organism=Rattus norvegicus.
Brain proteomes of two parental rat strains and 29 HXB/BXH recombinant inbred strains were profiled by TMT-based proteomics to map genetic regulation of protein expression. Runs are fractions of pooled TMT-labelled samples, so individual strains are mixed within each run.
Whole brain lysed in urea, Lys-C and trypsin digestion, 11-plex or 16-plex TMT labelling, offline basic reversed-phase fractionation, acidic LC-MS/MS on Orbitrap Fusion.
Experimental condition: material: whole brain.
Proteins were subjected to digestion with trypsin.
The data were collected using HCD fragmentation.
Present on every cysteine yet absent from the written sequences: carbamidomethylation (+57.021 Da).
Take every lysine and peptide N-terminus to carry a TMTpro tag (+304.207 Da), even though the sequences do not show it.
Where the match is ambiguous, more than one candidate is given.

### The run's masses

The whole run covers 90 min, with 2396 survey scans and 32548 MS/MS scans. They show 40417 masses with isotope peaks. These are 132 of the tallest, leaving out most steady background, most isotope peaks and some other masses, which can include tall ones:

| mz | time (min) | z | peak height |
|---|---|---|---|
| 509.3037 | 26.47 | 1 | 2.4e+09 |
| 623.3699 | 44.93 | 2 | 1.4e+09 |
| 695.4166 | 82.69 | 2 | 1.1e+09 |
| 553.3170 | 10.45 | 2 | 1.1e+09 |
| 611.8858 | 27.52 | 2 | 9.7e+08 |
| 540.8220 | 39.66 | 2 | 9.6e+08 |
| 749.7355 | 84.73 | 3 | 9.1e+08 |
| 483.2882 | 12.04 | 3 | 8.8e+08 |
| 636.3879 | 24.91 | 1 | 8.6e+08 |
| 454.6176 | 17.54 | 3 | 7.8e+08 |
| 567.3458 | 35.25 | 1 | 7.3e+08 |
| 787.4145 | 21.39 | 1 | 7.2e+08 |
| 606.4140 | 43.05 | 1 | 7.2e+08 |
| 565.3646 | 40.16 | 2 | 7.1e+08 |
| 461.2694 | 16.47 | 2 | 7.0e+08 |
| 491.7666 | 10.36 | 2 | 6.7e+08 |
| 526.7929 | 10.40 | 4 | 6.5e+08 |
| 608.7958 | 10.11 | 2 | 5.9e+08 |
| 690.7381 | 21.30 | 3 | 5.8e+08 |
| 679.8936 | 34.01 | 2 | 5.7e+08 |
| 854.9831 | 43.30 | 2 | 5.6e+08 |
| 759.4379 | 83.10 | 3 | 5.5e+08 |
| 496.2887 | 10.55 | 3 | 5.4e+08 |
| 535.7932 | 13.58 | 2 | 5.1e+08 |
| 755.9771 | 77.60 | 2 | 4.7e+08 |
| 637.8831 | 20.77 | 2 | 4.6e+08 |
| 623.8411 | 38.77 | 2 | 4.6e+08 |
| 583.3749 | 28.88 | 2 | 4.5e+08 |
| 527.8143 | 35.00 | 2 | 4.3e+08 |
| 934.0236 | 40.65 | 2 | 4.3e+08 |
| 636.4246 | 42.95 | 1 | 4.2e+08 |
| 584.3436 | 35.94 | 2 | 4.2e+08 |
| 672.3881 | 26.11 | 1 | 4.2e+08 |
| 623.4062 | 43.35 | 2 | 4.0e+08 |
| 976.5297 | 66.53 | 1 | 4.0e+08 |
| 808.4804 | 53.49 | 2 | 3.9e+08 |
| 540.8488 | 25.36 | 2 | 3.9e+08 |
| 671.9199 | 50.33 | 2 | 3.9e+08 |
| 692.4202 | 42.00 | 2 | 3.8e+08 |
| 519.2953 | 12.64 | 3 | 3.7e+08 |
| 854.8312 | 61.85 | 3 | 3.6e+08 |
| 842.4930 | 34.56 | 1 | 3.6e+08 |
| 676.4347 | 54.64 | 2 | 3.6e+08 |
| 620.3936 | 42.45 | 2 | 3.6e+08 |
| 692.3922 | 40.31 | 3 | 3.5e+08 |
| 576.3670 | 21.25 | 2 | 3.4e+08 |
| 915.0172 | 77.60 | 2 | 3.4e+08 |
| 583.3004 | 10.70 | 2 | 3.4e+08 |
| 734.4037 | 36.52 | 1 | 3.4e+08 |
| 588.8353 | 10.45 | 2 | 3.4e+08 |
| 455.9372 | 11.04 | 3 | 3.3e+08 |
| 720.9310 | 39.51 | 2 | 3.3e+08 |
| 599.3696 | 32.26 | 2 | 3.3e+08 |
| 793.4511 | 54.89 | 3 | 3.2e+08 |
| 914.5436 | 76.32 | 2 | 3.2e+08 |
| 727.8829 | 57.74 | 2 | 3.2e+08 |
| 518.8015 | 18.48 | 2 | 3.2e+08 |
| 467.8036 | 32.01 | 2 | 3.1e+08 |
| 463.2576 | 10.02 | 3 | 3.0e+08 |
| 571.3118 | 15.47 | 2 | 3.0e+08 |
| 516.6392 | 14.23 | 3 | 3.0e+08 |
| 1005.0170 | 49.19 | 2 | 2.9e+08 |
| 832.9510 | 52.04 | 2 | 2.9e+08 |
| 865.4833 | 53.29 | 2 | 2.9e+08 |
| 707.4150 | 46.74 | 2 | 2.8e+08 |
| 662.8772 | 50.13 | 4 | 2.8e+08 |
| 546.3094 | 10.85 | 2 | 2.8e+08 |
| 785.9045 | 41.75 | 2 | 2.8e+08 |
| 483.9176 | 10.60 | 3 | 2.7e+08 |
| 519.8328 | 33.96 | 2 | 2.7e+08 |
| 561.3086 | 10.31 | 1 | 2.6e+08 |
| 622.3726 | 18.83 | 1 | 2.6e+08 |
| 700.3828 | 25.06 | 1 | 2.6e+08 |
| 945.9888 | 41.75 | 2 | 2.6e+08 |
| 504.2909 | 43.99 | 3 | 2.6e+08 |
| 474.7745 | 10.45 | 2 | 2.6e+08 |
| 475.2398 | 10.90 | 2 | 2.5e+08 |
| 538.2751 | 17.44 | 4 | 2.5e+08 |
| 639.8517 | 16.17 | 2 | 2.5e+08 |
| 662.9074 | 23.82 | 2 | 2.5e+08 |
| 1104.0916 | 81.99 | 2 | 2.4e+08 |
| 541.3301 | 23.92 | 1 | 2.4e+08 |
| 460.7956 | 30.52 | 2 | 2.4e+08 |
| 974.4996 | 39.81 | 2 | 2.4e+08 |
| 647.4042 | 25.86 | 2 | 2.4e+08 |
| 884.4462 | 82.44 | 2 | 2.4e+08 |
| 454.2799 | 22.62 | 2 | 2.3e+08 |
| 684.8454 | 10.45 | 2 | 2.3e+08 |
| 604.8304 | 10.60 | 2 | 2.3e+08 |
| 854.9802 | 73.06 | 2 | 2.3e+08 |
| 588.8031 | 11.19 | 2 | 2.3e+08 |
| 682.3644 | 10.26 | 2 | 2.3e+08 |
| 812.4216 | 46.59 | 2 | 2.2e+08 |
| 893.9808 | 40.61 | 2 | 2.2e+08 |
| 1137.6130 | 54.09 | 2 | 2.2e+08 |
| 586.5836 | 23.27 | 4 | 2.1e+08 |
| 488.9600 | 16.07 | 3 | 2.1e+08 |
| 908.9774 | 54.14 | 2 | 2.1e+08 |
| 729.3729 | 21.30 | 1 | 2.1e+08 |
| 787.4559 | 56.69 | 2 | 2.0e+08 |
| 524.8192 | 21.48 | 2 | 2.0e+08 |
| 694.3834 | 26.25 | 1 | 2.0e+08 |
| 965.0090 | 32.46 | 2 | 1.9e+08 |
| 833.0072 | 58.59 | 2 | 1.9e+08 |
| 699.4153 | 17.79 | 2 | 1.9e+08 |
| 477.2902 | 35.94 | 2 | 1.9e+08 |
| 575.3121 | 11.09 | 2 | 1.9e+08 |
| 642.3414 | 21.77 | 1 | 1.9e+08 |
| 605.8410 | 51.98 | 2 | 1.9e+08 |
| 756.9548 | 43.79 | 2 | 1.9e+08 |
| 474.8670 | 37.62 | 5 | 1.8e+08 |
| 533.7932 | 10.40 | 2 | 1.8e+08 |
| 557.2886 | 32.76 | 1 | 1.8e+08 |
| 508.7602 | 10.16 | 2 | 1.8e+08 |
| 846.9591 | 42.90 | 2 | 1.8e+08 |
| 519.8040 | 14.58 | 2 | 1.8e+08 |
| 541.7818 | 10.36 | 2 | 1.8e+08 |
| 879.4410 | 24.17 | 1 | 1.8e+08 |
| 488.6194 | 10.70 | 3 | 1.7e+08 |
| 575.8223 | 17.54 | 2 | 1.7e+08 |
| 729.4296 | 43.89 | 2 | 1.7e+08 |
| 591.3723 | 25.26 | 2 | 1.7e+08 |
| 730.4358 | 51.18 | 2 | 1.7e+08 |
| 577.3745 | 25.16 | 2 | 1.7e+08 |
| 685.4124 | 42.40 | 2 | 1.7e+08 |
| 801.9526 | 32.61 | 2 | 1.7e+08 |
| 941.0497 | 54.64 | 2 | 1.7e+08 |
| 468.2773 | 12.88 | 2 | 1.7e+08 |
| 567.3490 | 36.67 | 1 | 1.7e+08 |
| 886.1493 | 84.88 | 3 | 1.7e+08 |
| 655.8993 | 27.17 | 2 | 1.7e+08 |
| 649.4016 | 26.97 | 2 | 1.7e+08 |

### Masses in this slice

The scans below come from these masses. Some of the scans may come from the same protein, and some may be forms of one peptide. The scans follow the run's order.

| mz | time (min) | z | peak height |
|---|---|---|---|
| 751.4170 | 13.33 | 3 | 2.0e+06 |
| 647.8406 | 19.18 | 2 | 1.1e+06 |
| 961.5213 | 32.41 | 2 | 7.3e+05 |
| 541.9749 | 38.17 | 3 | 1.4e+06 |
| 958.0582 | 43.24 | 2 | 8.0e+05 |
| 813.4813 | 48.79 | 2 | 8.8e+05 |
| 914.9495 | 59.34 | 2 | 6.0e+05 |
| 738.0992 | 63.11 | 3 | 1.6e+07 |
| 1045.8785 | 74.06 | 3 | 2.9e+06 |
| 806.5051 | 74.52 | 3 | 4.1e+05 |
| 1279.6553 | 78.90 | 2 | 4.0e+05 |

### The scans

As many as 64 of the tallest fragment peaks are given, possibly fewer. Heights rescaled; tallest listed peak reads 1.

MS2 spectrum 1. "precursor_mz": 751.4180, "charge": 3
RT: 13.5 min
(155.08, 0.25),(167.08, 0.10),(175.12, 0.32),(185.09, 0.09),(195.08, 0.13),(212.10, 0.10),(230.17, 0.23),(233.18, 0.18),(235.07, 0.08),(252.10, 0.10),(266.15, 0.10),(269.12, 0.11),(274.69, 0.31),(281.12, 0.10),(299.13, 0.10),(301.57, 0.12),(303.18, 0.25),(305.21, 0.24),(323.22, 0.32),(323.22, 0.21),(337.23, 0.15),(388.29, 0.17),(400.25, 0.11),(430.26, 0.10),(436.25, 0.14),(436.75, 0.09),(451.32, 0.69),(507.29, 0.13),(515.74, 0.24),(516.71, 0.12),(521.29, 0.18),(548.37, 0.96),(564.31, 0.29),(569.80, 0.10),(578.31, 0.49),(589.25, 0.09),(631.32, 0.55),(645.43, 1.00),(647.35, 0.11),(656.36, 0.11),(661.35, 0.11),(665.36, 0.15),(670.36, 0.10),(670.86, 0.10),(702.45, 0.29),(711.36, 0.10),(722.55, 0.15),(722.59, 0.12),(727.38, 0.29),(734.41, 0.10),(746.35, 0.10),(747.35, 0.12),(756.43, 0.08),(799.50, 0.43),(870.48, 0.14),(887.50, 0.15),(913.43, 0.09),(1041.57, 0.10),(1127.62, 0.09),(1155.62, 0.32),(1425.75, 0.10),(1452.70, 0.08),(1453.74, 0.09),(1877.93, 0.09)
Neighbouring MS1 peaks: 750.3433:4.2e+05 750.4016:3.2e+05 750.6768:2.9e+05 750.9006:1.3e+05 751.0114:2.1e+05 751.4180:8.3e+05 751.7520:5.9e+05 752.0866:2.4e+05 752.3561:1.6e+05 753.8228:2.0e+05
Peptide matches:
1) RTPNNPGNPSNPGPPK (almost certain, 99%)
Source protein: Voltage-dependent P/Q-type calcium channel subunit alpha-1A (Cacna1a, P54282)
Explained peaks: internal PG (155.08) | internal PS-18 (167.08) | internal PS (185.09) | internal PN (212.10) | internal NPG (269.12) | y2^2 (274.69) | internal NPS-18 (281.12) | internal NPS (299.13) | tag ion (305.21) | y3^2 (323.22) | y5^2 (400.25) | y1 (451.32) | b7^2 (521.29) | y2 (548.37) | b8-17^2 (569.80) | b8^2 (578.31) | y3 (645.43) | b10-18^2 (661.35) | b10^2 (670.36) | b10^2 isotope (670.86) | y4 (702.45) | b11^2 (727.38) | b4-17 (756.43) | y5 (799.50) | b5-17 (870.48) | b5 (887.50) | b7 (1041.57) | a8 (1127.62) | b8 (1155.62) | a11 (1425.75) | b11 (1453.74)

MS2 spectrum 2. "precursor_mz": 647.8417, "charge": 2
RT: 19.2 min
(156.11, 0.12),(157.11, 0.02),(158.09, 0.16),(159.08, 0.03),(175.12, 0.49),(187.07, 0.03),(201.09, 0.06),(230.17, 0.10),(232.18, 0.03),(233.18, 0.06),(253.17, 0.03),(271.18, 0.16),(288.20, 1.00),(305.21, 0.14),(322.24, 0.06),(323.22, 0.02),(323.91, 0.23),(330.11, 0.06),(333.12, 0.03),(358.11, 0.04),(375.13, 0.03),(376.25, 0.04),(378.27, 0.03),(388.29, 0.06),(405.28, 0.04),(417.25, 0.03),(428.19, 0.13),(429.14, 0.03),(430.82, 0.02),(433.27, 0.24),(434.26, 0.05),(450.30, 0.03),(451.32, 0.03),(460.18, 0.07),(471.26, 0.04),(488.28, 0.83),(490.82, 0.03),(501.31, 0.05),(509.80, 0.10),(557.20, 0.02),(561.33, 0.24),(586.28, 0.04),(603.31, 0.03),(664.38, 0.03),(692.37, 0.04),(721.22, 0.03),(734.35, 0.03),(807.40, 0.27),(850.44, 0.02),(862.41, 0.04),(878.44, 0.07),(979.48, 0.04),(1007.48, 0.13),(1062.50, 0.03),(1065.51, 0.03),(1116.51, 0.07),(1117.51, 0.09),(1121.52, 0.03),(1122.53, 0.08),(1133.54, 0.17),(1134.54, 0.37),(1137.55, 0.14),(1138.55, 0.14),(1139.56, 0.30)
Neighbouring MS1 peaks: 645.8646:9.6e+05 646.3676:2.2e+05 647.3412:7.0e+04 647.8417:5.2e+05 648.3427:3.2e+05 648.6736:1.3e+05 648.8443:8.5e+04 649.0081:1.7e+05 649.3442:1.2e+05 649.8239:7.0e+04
Peptide matches:
1) QQMDAELR (almost certain, 99%)
Source protein: Voltage-dependent P/Q-type calcium channel subunit alpha-1A (Cacna1a, P54282)
Explained peaks: y1-18 (157.11) | y1-17 (158.09) | internal DA-28 (159.08) | y1 (175.12) | internal DA (187.07) | internal AE (201.09) | y2-17 (271.18) | y2 (288.20) | tag ion (305.21) | internal QMD (375.13) | a1 (405.28) | y3 (417.25) | b1 (433.27) | y4-17 (471.26) | y4 (488.28) | b2 (561.33) | y5-17 (586.28) | y5 (603.31) | a3 (664.38) | b3 (692.37) | y6 (734.35) | b4 (807.40) | a5 (850.44) | y7 (862.41) | b5 (878.44) | a6 (979.48) | b6 (1007.48)

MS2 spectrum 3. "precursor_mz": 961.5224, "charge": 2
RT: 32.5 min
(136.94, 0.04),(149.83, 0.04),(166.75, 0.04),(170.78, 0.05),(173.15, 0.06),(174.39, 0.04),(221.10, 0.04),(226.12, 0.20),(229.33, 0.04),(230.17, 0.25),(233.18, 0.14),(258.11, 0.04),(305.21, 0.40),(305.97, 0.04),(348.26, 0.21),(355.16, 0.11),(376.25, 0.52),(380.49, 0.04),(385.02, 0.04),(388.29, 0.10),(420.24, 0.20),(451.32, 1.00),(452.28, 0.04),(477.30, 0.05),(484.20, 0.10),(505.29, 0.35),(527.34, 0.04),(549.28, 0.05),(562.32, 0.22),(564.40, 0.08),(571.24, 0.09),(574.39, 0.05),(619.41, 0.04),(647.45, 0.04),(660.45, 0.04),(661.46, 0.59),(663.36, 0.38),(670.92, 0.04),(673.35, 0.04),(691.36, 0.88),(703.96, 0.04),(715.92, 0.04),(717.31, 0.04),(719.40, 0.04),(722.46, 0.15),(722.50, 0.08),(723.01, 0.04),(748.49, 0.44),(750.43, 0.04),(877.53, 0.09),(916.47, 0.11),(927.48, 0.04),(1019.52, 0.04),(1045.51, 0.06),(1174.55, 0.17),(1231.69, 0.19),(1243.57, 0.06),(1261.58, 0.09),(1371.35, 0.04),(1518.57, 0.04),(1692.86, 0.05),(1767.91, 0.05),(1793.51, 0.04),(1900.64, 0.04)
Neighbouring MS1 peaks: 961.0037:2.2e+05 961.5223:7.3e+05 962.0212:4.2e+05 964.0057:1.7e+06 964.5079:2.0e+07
Peptide matches:
1) AEGEPQEESPLK (almost certain, 99%)
Source protein: Mitochondrial fission regulator (Q7TP73)
Explained peaks: internal PQ (226.12) | internal QE (258.11) | tag ion (305.21) | a1 (348.26) | internal EPQ (355.16) | b1 (376.25) | y1 (451.32) | a2 (477.30) | internal EPQE (484.20) | b2 (505.29) | b3 (562.32) | y2 (564.40) | internal PQEES (571.24) | y3 (661.46) | a4 (663.36) | b4-18 (673.35) | b4 (691.36) | y4 (748.49) | y5 (877.53) | b6 (916.47) | b7 (1045.51) | b8 (1174.55) | y8 (1231.69) | b9-18 (1243.57) | b9 (1261.58)

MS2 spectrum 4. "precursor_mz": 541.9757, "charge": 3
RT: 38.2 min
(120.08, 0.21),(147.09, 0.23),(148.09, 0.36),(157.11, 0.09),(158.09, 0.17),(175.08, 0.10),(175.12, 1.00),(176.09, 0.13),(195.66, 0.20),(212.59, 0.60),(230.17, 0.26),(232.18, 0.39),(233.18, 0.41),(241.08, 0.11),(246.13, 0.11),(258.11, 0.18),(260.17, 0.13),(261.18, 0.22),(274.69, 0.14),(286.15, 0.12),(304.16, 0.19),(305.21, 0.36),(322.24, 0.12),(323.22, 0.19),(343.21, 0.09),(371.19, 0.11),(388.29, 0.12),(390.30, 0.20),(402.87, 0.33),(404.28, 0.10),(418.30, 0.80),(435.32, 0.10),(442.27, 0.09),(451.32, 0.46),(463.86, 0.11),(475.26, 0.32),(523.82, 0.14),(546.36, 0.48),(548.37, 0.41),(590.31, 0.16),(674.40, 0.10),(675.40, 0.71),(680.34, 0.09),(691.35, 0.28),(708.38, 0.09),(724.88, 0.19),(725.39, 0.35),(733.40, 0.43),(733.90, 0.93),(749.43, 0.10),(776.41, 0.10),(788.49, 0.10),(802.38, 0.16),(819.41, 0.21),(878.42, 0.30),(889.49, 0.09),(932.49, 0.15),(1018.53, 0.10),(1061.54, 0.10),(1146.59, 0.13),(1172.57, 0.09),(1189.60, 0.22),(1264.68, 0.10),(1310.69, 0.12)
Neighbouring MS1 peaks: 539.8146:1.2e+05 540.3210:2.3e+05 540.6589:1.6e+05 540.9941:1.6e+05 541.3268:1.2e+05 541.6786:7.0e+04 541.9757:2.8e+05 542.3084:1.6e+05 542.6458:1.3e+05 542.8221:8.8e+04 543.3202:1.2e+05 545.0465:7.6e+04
Peptide matches:
1) IQEIQTFRER (almost certain, 99%)
Source protein: Adenylyl cyclase-associated protein 2 (Cap2, P52481)
Explained peaks: F immonium (120.08) | y1-18 (157.11) | y1-17 (158.09) | y1 (175.12) | y2-18 (286.15) | y2 (304.16) | tag ion (305.21) | internal QEI (371.19) | a1 (390.30) | b1 (418.30) | y7^2 (475.26) | b2 (546.36) | y4-17 (590.31) | b3 (675.40) | y5-17 (691.35) | y5 (708.38) | b4 (788.49) | y6-17 (819.41) | y7-17 (932.49) | y8-17 (1061.54) | y9-17 (1189.60)

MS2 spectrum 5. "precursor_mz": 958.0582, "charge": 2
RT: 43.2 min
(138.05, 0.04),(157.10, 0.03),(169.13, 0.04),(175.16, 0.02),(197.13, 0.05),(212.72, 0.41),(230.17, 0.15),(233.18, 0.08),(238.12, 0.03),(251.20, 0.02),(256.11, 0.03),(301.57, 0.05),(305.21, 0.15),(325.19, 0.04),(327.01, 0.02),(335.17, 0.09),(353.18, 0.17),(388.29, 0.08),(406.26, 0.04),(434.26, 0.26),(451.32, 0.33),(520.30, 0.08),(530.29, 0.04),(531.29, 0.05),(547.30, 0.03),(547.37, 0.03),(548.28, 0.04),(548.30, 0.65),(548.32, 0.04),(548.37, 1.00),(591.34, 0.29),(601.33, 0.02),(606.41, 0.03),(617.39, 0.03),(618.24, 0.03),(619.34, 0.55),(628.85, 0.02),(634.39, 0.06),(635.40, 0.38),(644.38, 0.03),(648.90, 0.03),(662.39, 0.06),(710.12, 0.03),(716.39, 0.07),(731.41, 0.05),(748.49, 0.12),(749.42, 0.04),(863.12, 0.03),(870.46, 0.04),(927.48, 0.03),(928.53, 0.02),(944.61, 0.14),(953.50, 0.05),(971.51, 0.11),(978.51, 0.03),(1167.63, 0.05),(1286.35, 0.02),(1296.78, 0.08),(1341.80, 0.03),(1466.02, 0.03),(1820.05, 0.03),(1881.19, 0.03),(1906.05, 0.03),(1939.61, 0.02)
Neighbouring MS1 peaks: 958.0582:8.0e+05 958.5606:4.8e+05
Peptide matches:
1) ENAPPGTPVISPK (almost certain, 99%)
Source protein: Protocadherin-16 (Dchs1, D4ACX8)
Explained peaks: internal PV-28 (169.13) | internal PV (197.13) | tag ion (305.21) | internal PPGT (353.18) | a1 (406.26) | b1 (434.26) | y1 (451.32) | a2 (520.30) | b2-18 (530.29) | b2 (548.30) | y2 (548.37) | a3 (591.34) | b3-18 (601.33) | y3-18 (617.39) | b3 (619.34) | y3 (635.40) | y10^2 (648.90) | b4 (716.39) | y4 (748.49) | b6 (870.46) | y6 (944.61) | b7-18 (953.50) | b7 (971.51) | b9 (1167.63) | y10 (1296.78)

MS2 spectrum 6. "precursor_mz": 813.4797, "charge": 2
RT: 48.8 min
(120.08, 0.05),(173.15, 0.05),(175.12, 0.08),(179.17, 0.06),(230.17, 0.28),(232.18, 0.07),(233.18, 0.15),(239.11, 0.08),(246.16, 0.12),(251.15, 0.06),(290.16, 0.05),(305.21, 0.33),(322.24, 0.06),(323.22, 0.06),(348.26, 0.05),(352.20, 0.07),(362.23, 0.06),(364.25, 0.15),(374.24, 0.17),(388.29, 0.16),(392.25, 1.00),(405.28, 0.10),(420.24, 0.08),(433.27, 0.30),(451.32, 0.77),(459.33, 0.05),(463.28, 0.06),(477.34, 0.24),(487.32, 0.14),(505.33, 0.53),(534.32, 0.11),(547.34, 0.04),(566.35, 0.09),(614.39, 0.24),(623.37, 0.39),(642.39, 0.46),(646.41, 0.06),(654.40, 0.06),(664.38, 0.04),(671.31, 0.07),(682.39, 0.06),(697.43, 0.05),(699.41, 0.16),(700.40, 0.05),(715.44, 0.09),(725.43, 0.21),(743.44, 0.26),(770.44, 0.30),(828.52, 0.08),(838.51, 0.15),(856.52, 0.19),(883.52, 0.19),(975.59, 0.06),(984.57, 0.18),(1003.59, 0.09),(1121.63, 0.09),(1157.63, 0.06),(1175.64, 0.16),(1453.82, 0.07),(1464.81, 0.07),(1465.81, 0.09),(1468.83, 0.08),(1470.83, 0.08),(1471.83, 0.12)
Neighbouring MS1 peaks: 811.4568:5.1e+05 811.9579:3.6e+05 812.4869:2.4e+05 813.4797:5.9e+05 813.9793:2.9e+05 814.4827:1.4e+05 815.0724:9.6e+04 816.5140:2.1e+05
Peptide matches:
1) SIHTLFGDK (highly likely, 90%)
2) SLHTLFGDK (less likely, 5%)
The sequence fits with Ile and with Leu.
Source protein: Albumin (Alb, P02770)
Explained peaks, assuming the first: F immonium (120.08) | internal HT (239.11) | internal IH (251.15) | tag ion (305.21) | internal IHT (352.20) | a1 (364.25) | b1 (392.25) | y1 (451.32) | a2 (477.34) | b2-18 (487.32) | b2 (505.33) | y2 (566.35) | a3 (614.39) | y3 (623.37) | b3 (642.39) | a4 (715.44) | b4-18 (725.43) | b4 (743.44) | y4 (770.44) | a5 (828.52) | b5-18 (838.51) | b5 (856.52) | y5 (883.52) | a6 (975.59) | y6 (984.57) | b6 (1003.59) | y7 (1121.63) | b8-18 (1157.63) | b8 (1175.64)

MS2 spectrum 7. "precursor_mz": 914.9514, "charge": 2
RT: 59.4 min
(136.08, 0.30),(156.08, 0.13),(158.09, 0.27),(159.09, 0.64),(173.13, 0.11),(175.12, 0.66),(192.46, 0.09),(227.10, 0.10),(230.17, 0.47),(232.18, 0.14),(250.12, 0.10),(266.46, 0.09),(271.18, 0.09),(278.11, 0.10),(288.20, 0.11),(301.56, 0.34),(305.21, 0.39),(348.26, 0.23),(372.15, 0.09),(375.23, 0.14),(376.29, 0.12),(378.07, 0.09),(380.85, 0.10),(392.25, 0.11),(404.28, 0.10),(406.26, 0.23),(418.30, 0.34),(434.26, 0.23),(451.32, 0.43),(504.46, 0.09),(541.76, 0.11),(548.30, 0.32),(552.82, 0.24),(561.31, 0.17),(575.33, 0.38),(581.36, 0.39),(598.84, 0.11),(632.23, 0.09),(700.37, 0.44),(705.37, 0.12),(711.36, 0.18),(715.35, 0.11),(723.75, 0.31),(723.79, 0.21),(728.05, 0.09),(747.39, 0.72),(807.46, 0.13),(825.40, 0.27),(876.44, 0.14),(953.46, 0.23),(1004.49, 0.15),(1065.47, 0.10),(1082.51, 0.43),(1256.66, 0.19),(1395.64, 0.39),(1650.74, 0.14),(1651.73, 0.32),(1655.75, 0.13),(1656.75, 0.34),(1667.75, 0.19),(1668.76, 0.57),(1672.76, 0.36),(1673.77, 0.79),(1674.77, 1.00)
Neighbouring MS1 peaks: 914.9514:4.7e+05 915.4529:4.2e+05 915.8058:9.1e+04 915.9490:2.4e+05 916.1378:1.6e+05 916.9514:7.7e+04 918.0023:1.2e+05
Peptide matches:
1) ENYNQEWWSLR (almost certain, 99%)
Source protein: Angiotensin-converting enzyme (Ace, P47820)
Explained peaks: Y immonium (136.08) | y1-17 (158.09) | W immonium (159.09) | y1 (175.12) | y2-17 (271.18) | y2 (288.20) | tag ion (305.21) | internal NQE (372.15) | y3 (375.23) | a1 (406.26) | b1 (434.26) | b2 (548.30) | y4 (561.31) | b3 (711.36) | y5 (747.39) | b4 (825.40) | y6 (876.44) | b5 (953.46) | y7 (1004.49) | b6-17 (1065.47) | b6 (1082.51) | y10 (1395.64)

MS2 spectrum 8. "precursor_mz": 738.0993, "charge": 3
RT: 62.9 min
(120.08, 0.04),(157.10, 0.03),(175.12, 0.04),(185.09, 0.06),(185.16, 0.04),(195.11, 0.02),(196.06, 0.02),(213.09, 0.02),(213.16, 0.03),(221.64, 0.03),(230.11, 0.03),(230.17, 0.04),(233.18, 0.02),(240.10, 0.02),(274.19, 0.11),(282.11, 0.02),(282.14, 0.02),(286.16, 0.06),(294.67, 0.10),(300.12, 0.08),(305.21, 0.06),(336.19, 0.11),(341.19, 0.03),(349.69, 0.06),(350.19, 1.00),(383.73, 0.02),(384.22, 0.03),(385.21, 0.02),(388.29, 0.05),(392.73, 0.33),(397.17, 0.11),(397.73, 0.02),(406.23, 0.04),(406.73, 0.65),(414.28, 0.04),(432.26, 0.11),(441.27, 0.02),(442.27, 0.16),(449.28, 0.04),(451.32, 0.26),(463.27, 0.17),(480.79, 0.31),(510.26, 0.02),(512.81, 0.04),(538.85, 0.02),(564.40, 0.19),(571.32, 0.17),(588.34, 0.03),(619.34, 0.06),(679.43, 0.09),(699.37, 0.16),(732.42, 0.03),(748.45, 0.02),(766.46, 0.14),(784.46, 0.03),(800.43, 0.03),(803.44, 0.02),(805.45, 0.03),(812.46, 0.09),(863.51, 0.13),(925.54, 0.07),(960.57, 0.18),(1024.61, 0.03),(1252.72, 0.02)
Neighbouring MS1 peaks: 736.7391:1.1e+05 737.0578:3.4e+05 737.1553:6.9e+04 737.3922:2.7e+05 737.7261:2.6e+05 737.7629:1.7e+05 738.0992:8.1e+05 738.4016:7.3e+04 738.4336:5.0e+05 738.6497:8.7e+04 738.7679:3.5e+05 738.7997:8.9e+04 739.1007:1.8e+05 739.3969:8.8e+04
Peptide matches:
1) HEQILVLDPPSDLK (almost certain, 99%)
Source protein: Vesicle-associated membrane protein-associated protein A (Vapa, Q9Z270)
Explained peaks: internal PS-28 (157.10) | internal PS (185.09) | internal LV-28 (185.16) | internal PP (195.11) | internal DP (213.09) | internal LV (213.16) | b1^2 (221.64) | internal PSD-18 (282.11) | internal PPS (282.14) | b2^2 (286.16) | internal PSD (300.12) | tag ion (305.21) | b3-18^2 (341.19) | b3^2 (350.19) | internal DPPS (397.17) | b4-18^2 (397.73) | b4^2 (406.73) | a1 (414.28) | y5^2 (432.26) | internal LVLD (441.27) | b1 (442.27) | y1 (451.32) | b5^2 (463.27) | y6^2 (480.79) | internal PPSDL (510.26) | b6^2 (512.81) | y2 (564.40) | b2 (571.32) | y3 (679.43) | b3 (699.37) | precursor-17^3 (732.42) | y4-18 (748.45) | y4 (766.46) | a4 (784.46) | b4 (812.46) | y5 (863.51) | b5 (925.54) | y6 (960.57) | b6 (1024.61) | b8 (1252.72)

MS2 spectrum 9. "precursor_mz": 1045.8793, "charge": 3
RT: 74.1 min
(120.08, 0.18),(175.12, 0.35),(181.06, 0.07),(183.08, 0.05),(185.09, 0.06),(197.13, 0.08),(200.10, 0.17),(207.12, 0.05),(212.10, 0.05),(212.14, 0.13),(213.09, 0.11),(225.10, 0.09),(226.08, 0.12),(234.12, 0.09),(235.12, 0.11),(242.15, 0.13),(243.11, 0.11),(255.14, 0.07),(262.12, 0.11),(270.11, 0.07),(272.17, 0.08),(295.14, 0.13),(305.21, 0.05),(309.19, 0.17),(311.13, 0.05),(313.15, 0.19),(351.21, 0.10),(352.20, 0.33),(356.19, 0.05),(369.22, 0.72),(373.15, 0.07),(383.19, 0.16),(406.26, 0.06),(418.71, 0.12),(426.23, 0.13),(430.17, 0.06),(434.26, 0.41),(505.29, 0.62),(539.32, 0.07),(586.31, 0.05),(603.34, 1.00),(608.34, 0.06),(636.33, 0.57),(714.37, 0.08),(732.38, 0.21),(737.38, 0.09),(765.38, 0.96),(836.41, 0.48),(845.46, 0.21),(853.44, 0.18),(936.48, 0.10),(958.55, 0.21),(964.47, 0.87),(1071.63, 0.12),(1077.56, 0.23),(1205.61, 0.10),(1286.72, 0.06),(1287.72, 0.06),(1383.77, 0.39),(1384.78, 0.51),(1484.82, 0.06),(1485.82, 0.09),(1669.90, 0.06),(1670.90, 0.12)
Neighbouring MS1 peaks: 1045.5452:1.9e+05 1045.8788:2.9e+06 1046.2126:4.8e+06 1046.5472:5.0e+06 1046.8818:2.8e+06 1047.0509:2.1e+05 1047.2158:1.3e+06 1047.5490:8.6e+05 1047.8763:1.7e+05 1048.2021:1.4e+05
Peptide matches:
1) EAMEAQIQNFGQTPSQLLIEPHPPR (almost certain, 99%)
Source protein: Neurobeachin (Nbea, A0A8I6AB61)
Explained peaks: F immonium (120.08) | y1 (175.12) | internal PS (185.09) | internal AQ (200.10) | internal PH-28 (207.12) | internal NF-28 (234.12) | internal PH (235.12) | internal QI (242.15) | internal QN (243.11) | y2-17 (255.14) | internal NF (262.12) | y2 (272.17) | internal PSQ-18 (295.14) | tag ion (305.21) | internal PSQ (313.15) | y3-18 (351.21) | y3-17 (352.20) | internal IQN (356.19) | y3 (369.22) | a1 (406.26) | internal PSQL (426.23) | b1 (434.26) | b2 (505.29) | internal PSQLL (539.32) | y5-17 (586.31) | y5 (603.34) | a3 (608.34) | b3 (636.33) | y6-18 (714.37) | y6 (732.38) | a4 (737.38) | b4 (765.38) | b5 (836.41) | y7 (845.46) | a6 (936.48) | y8 (958.55) | b6 (964.47) | y9 (1071.63) | b7 (1077.56) | b8 (1205.61) | y11 (1286.72) | y11 isotope (1287.72) | y12 (1383.77) | y12 isotope (1384.78) | y13 (1484.82) | y13 isotope (1485.82) | y15 (1669.90) | y15 isotope (1670.90)

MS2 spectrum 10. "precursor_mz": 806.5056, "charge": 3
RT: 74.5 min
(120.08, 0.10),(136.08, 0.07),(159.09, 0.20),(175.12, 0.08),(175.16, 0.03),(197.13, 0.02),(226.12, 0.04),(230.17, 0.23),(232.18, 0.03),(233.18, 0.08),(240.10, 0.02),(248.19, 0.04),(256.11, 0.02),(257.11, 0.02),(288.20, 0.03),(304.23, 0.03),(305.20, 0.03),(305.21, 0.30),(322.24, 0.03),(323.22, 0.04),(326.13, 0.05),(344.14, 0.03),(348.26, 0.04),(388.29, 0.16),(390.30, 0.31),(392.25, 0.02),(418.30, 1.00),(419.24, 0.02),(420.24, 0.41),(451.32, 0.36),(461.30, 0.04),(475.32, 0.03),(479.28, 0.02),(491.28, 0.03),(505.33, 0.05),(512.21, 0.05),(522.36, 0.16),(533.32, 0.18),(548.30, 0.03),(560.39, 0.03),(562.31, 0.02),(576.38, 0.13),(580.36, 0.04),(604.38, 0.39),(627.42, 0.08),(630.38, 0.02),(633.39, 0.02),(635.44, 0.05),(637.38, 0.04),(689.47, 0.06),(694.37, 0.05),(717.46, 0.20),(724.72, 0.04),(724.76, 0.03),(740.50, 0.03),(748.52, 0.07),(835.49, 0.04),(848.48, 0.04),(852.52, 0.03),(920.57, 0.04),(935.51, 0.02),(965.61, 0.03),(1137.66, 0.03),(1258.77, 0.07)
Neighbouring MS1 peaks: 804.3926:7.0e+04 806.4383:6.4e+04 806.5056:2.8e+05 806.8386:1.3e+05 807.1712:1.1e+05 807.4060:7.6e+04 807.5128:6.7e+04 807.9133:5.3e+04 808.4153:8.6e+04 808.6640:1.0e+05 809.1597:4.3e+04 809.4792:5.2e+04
Peptide matches:
1) DLPPKPQLGDLLAK (almost certain, 99%)
Source protein: Arf-GAP with SH3 domain, ANK repeat and PH domain-containing protein 1 (Asap1, Q1AAU6)
Explained peaks: tag ion (305.21) | a1 (392.25) | b1 (420.24) | y1 (451.32) | a2 (505.33) | y2 (522.36) | b2 (533.32) | b5^2 (580.36) | internal PPK (627.42) | b3 (630.38) | y3 (635.44) | internal LPPK (740.50) | y4 (748.52) | b10^2 (835.49) | internal PPKPQ (852.52) | y6 (920.57) | internal PPKPQL (965.61) | y9 (1258.77)

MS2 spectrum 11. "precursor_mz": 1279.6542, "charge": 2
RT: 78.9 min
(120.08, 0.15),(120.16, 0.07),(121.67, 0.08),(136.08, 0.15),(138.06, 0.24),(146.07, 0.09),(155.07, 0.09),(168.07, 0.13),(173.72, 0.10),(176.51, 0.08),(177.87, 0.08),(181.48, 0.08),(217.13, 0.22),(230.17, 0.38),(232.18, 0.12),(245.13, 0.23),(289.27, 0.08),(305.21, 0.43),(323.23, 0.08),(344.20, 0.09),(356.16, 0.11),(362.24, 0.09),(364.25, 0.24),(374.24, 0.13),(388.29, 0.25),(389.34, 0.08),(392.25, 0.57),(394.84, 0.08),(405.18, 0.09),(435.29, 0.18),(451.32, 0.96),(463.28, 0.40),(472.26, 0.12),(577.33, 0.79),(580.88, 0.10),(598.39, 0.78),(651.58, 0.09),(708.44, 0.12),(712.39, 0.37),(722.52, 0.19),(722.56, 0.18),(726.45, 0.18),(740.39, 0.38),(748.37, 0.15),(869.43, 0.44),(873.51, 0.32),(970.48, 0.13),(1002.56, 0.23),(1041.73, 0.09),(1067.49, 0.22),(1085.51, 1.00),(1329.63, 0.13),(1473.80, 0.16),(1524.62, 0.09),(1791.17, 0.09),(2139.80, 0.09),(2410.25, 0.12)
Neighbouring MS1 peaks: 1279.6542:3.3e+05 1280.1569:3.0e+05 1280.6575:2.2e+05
Peptide matches:
1) SANYETDPFVQEFQFK (almost certain, 99%)
Source protein: Protein argonaute-3 (Ago3, F1LUS2)
Explained peaks: F immonium (120.08) | Y immonium (136.08) | internal PF-28 (217.13) | internal PF (245.13) | tag ion (305.21) | internal PFV (344.20) | a1 (364.25) | b1 (392.25) | internal QEF (405.18) | a2 (435.29) | y1 (451.32) | b2 (463.28) | internal PFVQ (472.26) | b3 (577.33) | y2 (598.39) | y3-18 (708.44) | a4 (712.39) | y3 (726.45) | b4 (740.39) | internal PFVQEF (748.37) | b5 (869.43) | y4 (873.51) | b6 (970.48) | y5 (1002.56) | b7-18 (1067.49) | b7 (1085.51) | b9 (1329.63) | y9 (1473.80)

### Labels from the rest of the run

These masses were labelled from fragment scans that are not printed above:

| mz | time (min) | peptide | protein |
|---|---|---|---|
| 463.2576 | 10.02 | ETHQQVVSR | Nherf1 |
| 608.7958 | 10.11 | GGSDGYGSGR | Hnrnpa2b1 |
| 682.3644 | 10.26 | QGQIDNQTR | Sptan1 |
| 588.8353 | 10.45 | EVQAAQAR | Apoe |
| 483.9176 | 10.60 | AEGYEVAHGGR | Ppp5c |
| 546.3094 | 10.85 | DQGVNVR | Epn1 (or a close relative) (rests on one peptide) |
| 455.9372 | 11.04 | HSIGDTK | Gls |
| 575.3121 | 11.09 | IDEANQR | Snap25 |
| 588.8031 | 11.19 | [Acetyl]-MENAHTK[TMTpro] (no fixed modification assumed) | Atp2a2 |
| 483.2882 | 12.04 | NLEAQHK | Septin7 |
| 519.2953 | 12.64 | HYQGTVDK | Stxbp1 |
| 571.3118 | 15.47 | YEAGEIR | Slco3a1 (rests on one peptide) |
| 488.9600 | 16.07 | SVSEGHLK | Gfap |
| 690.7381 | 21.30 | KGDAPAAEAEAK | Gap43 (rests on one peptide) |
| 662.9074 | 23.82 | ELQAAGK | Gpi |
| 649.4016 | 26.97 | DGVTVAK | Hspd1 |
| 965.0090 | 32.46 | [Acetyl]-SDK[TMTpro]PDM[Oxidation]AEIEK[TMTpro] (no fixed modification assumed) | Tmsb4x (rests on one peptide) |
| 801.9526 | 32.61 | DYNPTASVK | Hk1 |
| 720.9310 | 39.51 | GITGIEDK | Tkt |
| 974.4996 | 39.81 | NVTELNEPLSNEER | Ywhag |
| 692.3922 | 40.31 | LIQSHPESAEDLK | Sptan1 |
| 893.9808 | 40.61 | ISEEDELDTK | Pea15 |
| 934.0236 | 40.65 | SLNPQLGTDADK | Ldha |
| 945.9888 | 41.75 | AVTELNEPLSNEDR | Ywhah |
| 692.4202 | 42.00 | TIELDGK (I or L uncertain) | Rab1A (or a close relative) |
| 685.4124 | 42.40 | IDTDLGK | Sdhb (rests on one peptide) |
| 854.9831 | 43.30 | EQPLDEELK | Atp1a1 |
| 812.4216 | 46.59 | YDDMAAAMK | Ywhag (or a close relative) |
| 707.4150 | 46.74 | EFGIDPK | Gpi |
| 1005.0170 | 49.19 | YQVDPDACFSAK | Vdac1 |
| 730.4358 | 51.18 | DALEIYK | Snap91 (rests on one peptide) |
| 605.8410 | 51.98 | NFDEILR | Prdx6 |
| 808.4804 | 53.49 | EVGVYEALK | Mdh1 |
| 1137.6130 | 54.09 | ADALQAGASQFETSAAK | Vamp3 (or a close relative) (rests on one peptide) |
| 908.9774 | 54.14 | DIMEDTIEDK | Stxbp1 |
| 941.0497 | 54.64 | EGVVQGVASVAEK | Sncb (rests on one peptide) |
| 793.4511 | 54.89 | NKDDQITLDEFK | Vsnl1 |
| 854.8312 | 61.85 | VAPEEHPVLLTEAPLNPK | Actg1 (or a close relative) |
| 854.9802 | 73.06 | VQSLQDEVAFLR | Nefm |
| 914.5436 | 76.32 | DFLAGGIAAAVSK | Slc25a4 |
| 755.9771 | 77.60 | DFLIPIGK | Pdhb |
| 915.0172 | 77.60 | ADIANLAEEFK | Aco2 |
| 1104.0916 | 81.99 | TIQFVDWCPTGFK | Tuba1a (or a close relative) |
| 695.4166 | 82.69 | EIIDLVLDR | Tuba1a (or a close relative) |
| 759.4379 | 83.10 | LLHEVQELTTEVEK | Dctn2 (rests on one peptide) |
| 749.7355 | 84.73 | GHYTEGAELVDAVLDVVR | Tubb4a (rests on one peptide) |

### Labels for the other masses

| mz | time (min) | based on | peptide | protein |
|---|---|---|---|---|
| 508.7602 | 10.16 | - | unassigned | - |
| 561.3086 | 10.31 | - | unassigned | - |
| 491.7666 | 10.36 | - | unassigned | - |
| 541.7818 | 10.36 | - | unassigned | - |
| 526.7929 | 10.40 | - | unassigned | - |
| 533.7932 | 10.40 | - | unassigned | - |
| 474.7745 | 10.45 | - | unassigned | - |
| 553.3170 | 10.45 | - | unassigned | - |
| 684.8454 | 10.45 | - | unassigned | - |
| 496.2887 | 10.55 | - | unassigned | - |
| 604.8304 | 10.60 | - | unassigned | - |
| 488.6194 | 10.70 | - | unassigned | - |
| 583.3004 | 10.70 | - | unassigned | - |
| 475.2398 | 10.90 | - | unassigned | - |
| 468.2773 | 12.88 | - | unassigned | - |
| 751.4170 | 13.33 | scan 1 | RTPNNPGNPSNPGPPK | Cacna1a |
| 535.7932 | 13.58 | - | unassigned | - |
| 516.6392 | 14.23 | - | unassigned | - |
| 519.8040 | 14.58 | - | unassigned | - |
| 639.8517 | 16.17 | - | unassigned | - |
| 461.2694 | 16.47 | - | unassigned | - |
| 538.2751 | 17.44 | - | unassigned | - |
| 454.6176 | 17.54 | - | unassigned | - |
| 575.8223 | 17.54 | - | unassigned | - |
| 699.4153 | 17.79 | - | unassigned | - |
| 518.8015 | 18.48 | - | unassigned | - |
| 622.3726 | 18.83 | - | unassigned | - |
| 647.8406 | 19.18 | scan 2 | QQMDAELR | Cacna1a |
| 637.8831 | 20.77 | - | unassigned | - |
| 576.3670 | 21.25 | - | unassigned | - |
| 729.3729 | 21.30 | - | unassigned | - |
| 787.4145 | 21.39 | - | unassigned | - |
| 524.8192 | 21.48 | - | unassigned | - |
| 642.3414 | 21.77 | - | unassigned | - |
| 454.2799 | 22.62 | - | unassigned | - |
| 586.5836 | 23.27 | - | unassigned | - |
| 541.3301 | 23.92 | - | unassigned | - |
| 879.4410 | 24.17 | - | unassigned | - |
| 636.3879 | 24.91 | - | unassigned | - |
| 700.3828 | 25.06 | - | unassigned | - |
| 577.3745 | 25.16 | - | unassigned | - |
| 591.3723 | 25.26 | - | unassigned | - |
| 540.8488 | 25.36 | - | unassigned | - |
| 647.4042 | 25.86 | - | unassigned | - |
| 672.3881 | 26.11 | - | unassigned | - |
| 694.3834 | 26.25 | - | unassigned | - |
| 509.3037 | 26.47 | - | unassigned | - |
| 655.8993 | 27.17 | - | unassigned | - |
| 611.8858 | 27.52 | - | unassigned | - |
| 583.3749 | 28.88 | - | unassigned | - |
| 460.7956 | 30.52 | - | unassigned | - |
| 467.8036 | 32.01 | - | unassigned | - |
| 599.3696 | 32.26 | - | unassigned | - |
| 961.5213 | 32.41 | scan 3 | AEGEPQEESPLK | Mitochondrial fission regulator (Q7TP73) |
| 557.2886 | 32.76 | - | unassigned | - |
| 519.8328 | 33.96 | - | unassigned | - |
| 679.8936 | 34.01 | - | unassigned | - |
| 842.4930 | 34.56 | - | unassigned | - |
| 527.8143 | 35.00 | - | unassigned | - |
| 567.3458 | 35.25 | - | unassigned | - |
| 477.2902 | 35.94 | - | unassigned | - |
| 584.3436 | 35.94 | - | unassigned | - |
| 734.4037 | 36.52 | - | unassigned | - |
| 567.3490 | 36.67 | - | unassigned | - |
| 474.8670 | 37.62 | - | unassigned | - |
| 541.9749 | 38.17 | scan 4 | IQEIQTFRER | Cap2 |
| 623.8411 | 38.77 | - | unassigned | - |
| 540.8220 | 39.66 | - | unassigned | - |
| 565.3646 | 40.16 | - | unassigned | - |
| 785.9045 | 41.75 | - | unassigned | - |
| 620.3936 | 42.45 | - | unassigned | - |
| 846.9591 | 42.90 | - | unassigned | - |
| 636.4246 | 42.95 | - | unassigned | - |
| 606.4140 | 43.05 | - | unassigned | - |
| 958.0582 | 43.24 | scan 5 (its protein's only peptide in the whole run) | ENAPPGTPVISPK | Dchs1 (rests on one peptide) |
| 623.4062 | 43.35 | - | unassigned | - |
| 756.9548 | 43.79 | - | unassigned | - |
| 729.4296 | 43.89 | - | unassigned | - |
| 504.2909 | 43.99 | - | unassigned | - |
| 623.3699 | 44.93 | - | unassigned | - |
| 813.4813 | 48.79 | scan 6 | SIHTLFGDK | Alb |
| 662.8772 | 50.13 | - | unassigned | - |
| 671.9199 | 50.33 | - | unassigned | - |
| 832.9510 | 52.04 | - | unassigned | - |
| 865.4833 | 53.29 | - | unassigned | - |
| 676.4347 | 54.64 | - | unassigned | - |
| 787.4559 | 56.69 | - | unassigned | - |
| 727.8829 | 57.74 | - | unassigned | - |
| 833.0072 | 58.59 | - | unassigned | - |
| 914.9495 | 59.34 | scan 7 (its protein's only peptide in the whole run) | ENYNQEWWSLR | Ace (rests on one peptide) |
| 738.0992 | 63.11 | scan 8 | HEQILVLDPPSDLK | Vapa |
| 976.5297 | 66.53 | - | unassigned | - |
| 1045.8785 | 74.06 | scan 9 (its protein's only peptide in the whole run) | EAMEAQIQNFGQTPSQLLIEPHPPR | Nbea (rests on one peptide) |
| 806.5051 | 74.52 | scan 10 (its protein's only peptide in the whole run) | DLPPKPQLGDLLAK | Asap1 (rests on one peptide) |
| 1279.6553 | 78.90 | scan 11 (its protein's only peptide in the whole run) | SANYETDPFVQEFQFK | Ago3 (rests on one peptide) |
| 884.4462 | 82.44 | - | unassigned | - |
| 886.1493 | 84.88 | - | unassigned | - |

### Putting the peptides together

- Scans 1 and 2: 2 peptides of Voltage-dependent P/Q-type calcium channel subunit alpha-1A (Cacna1a, P54282). These scans cover residues 1076-1091 and 1868-1875 of its 2212 residues.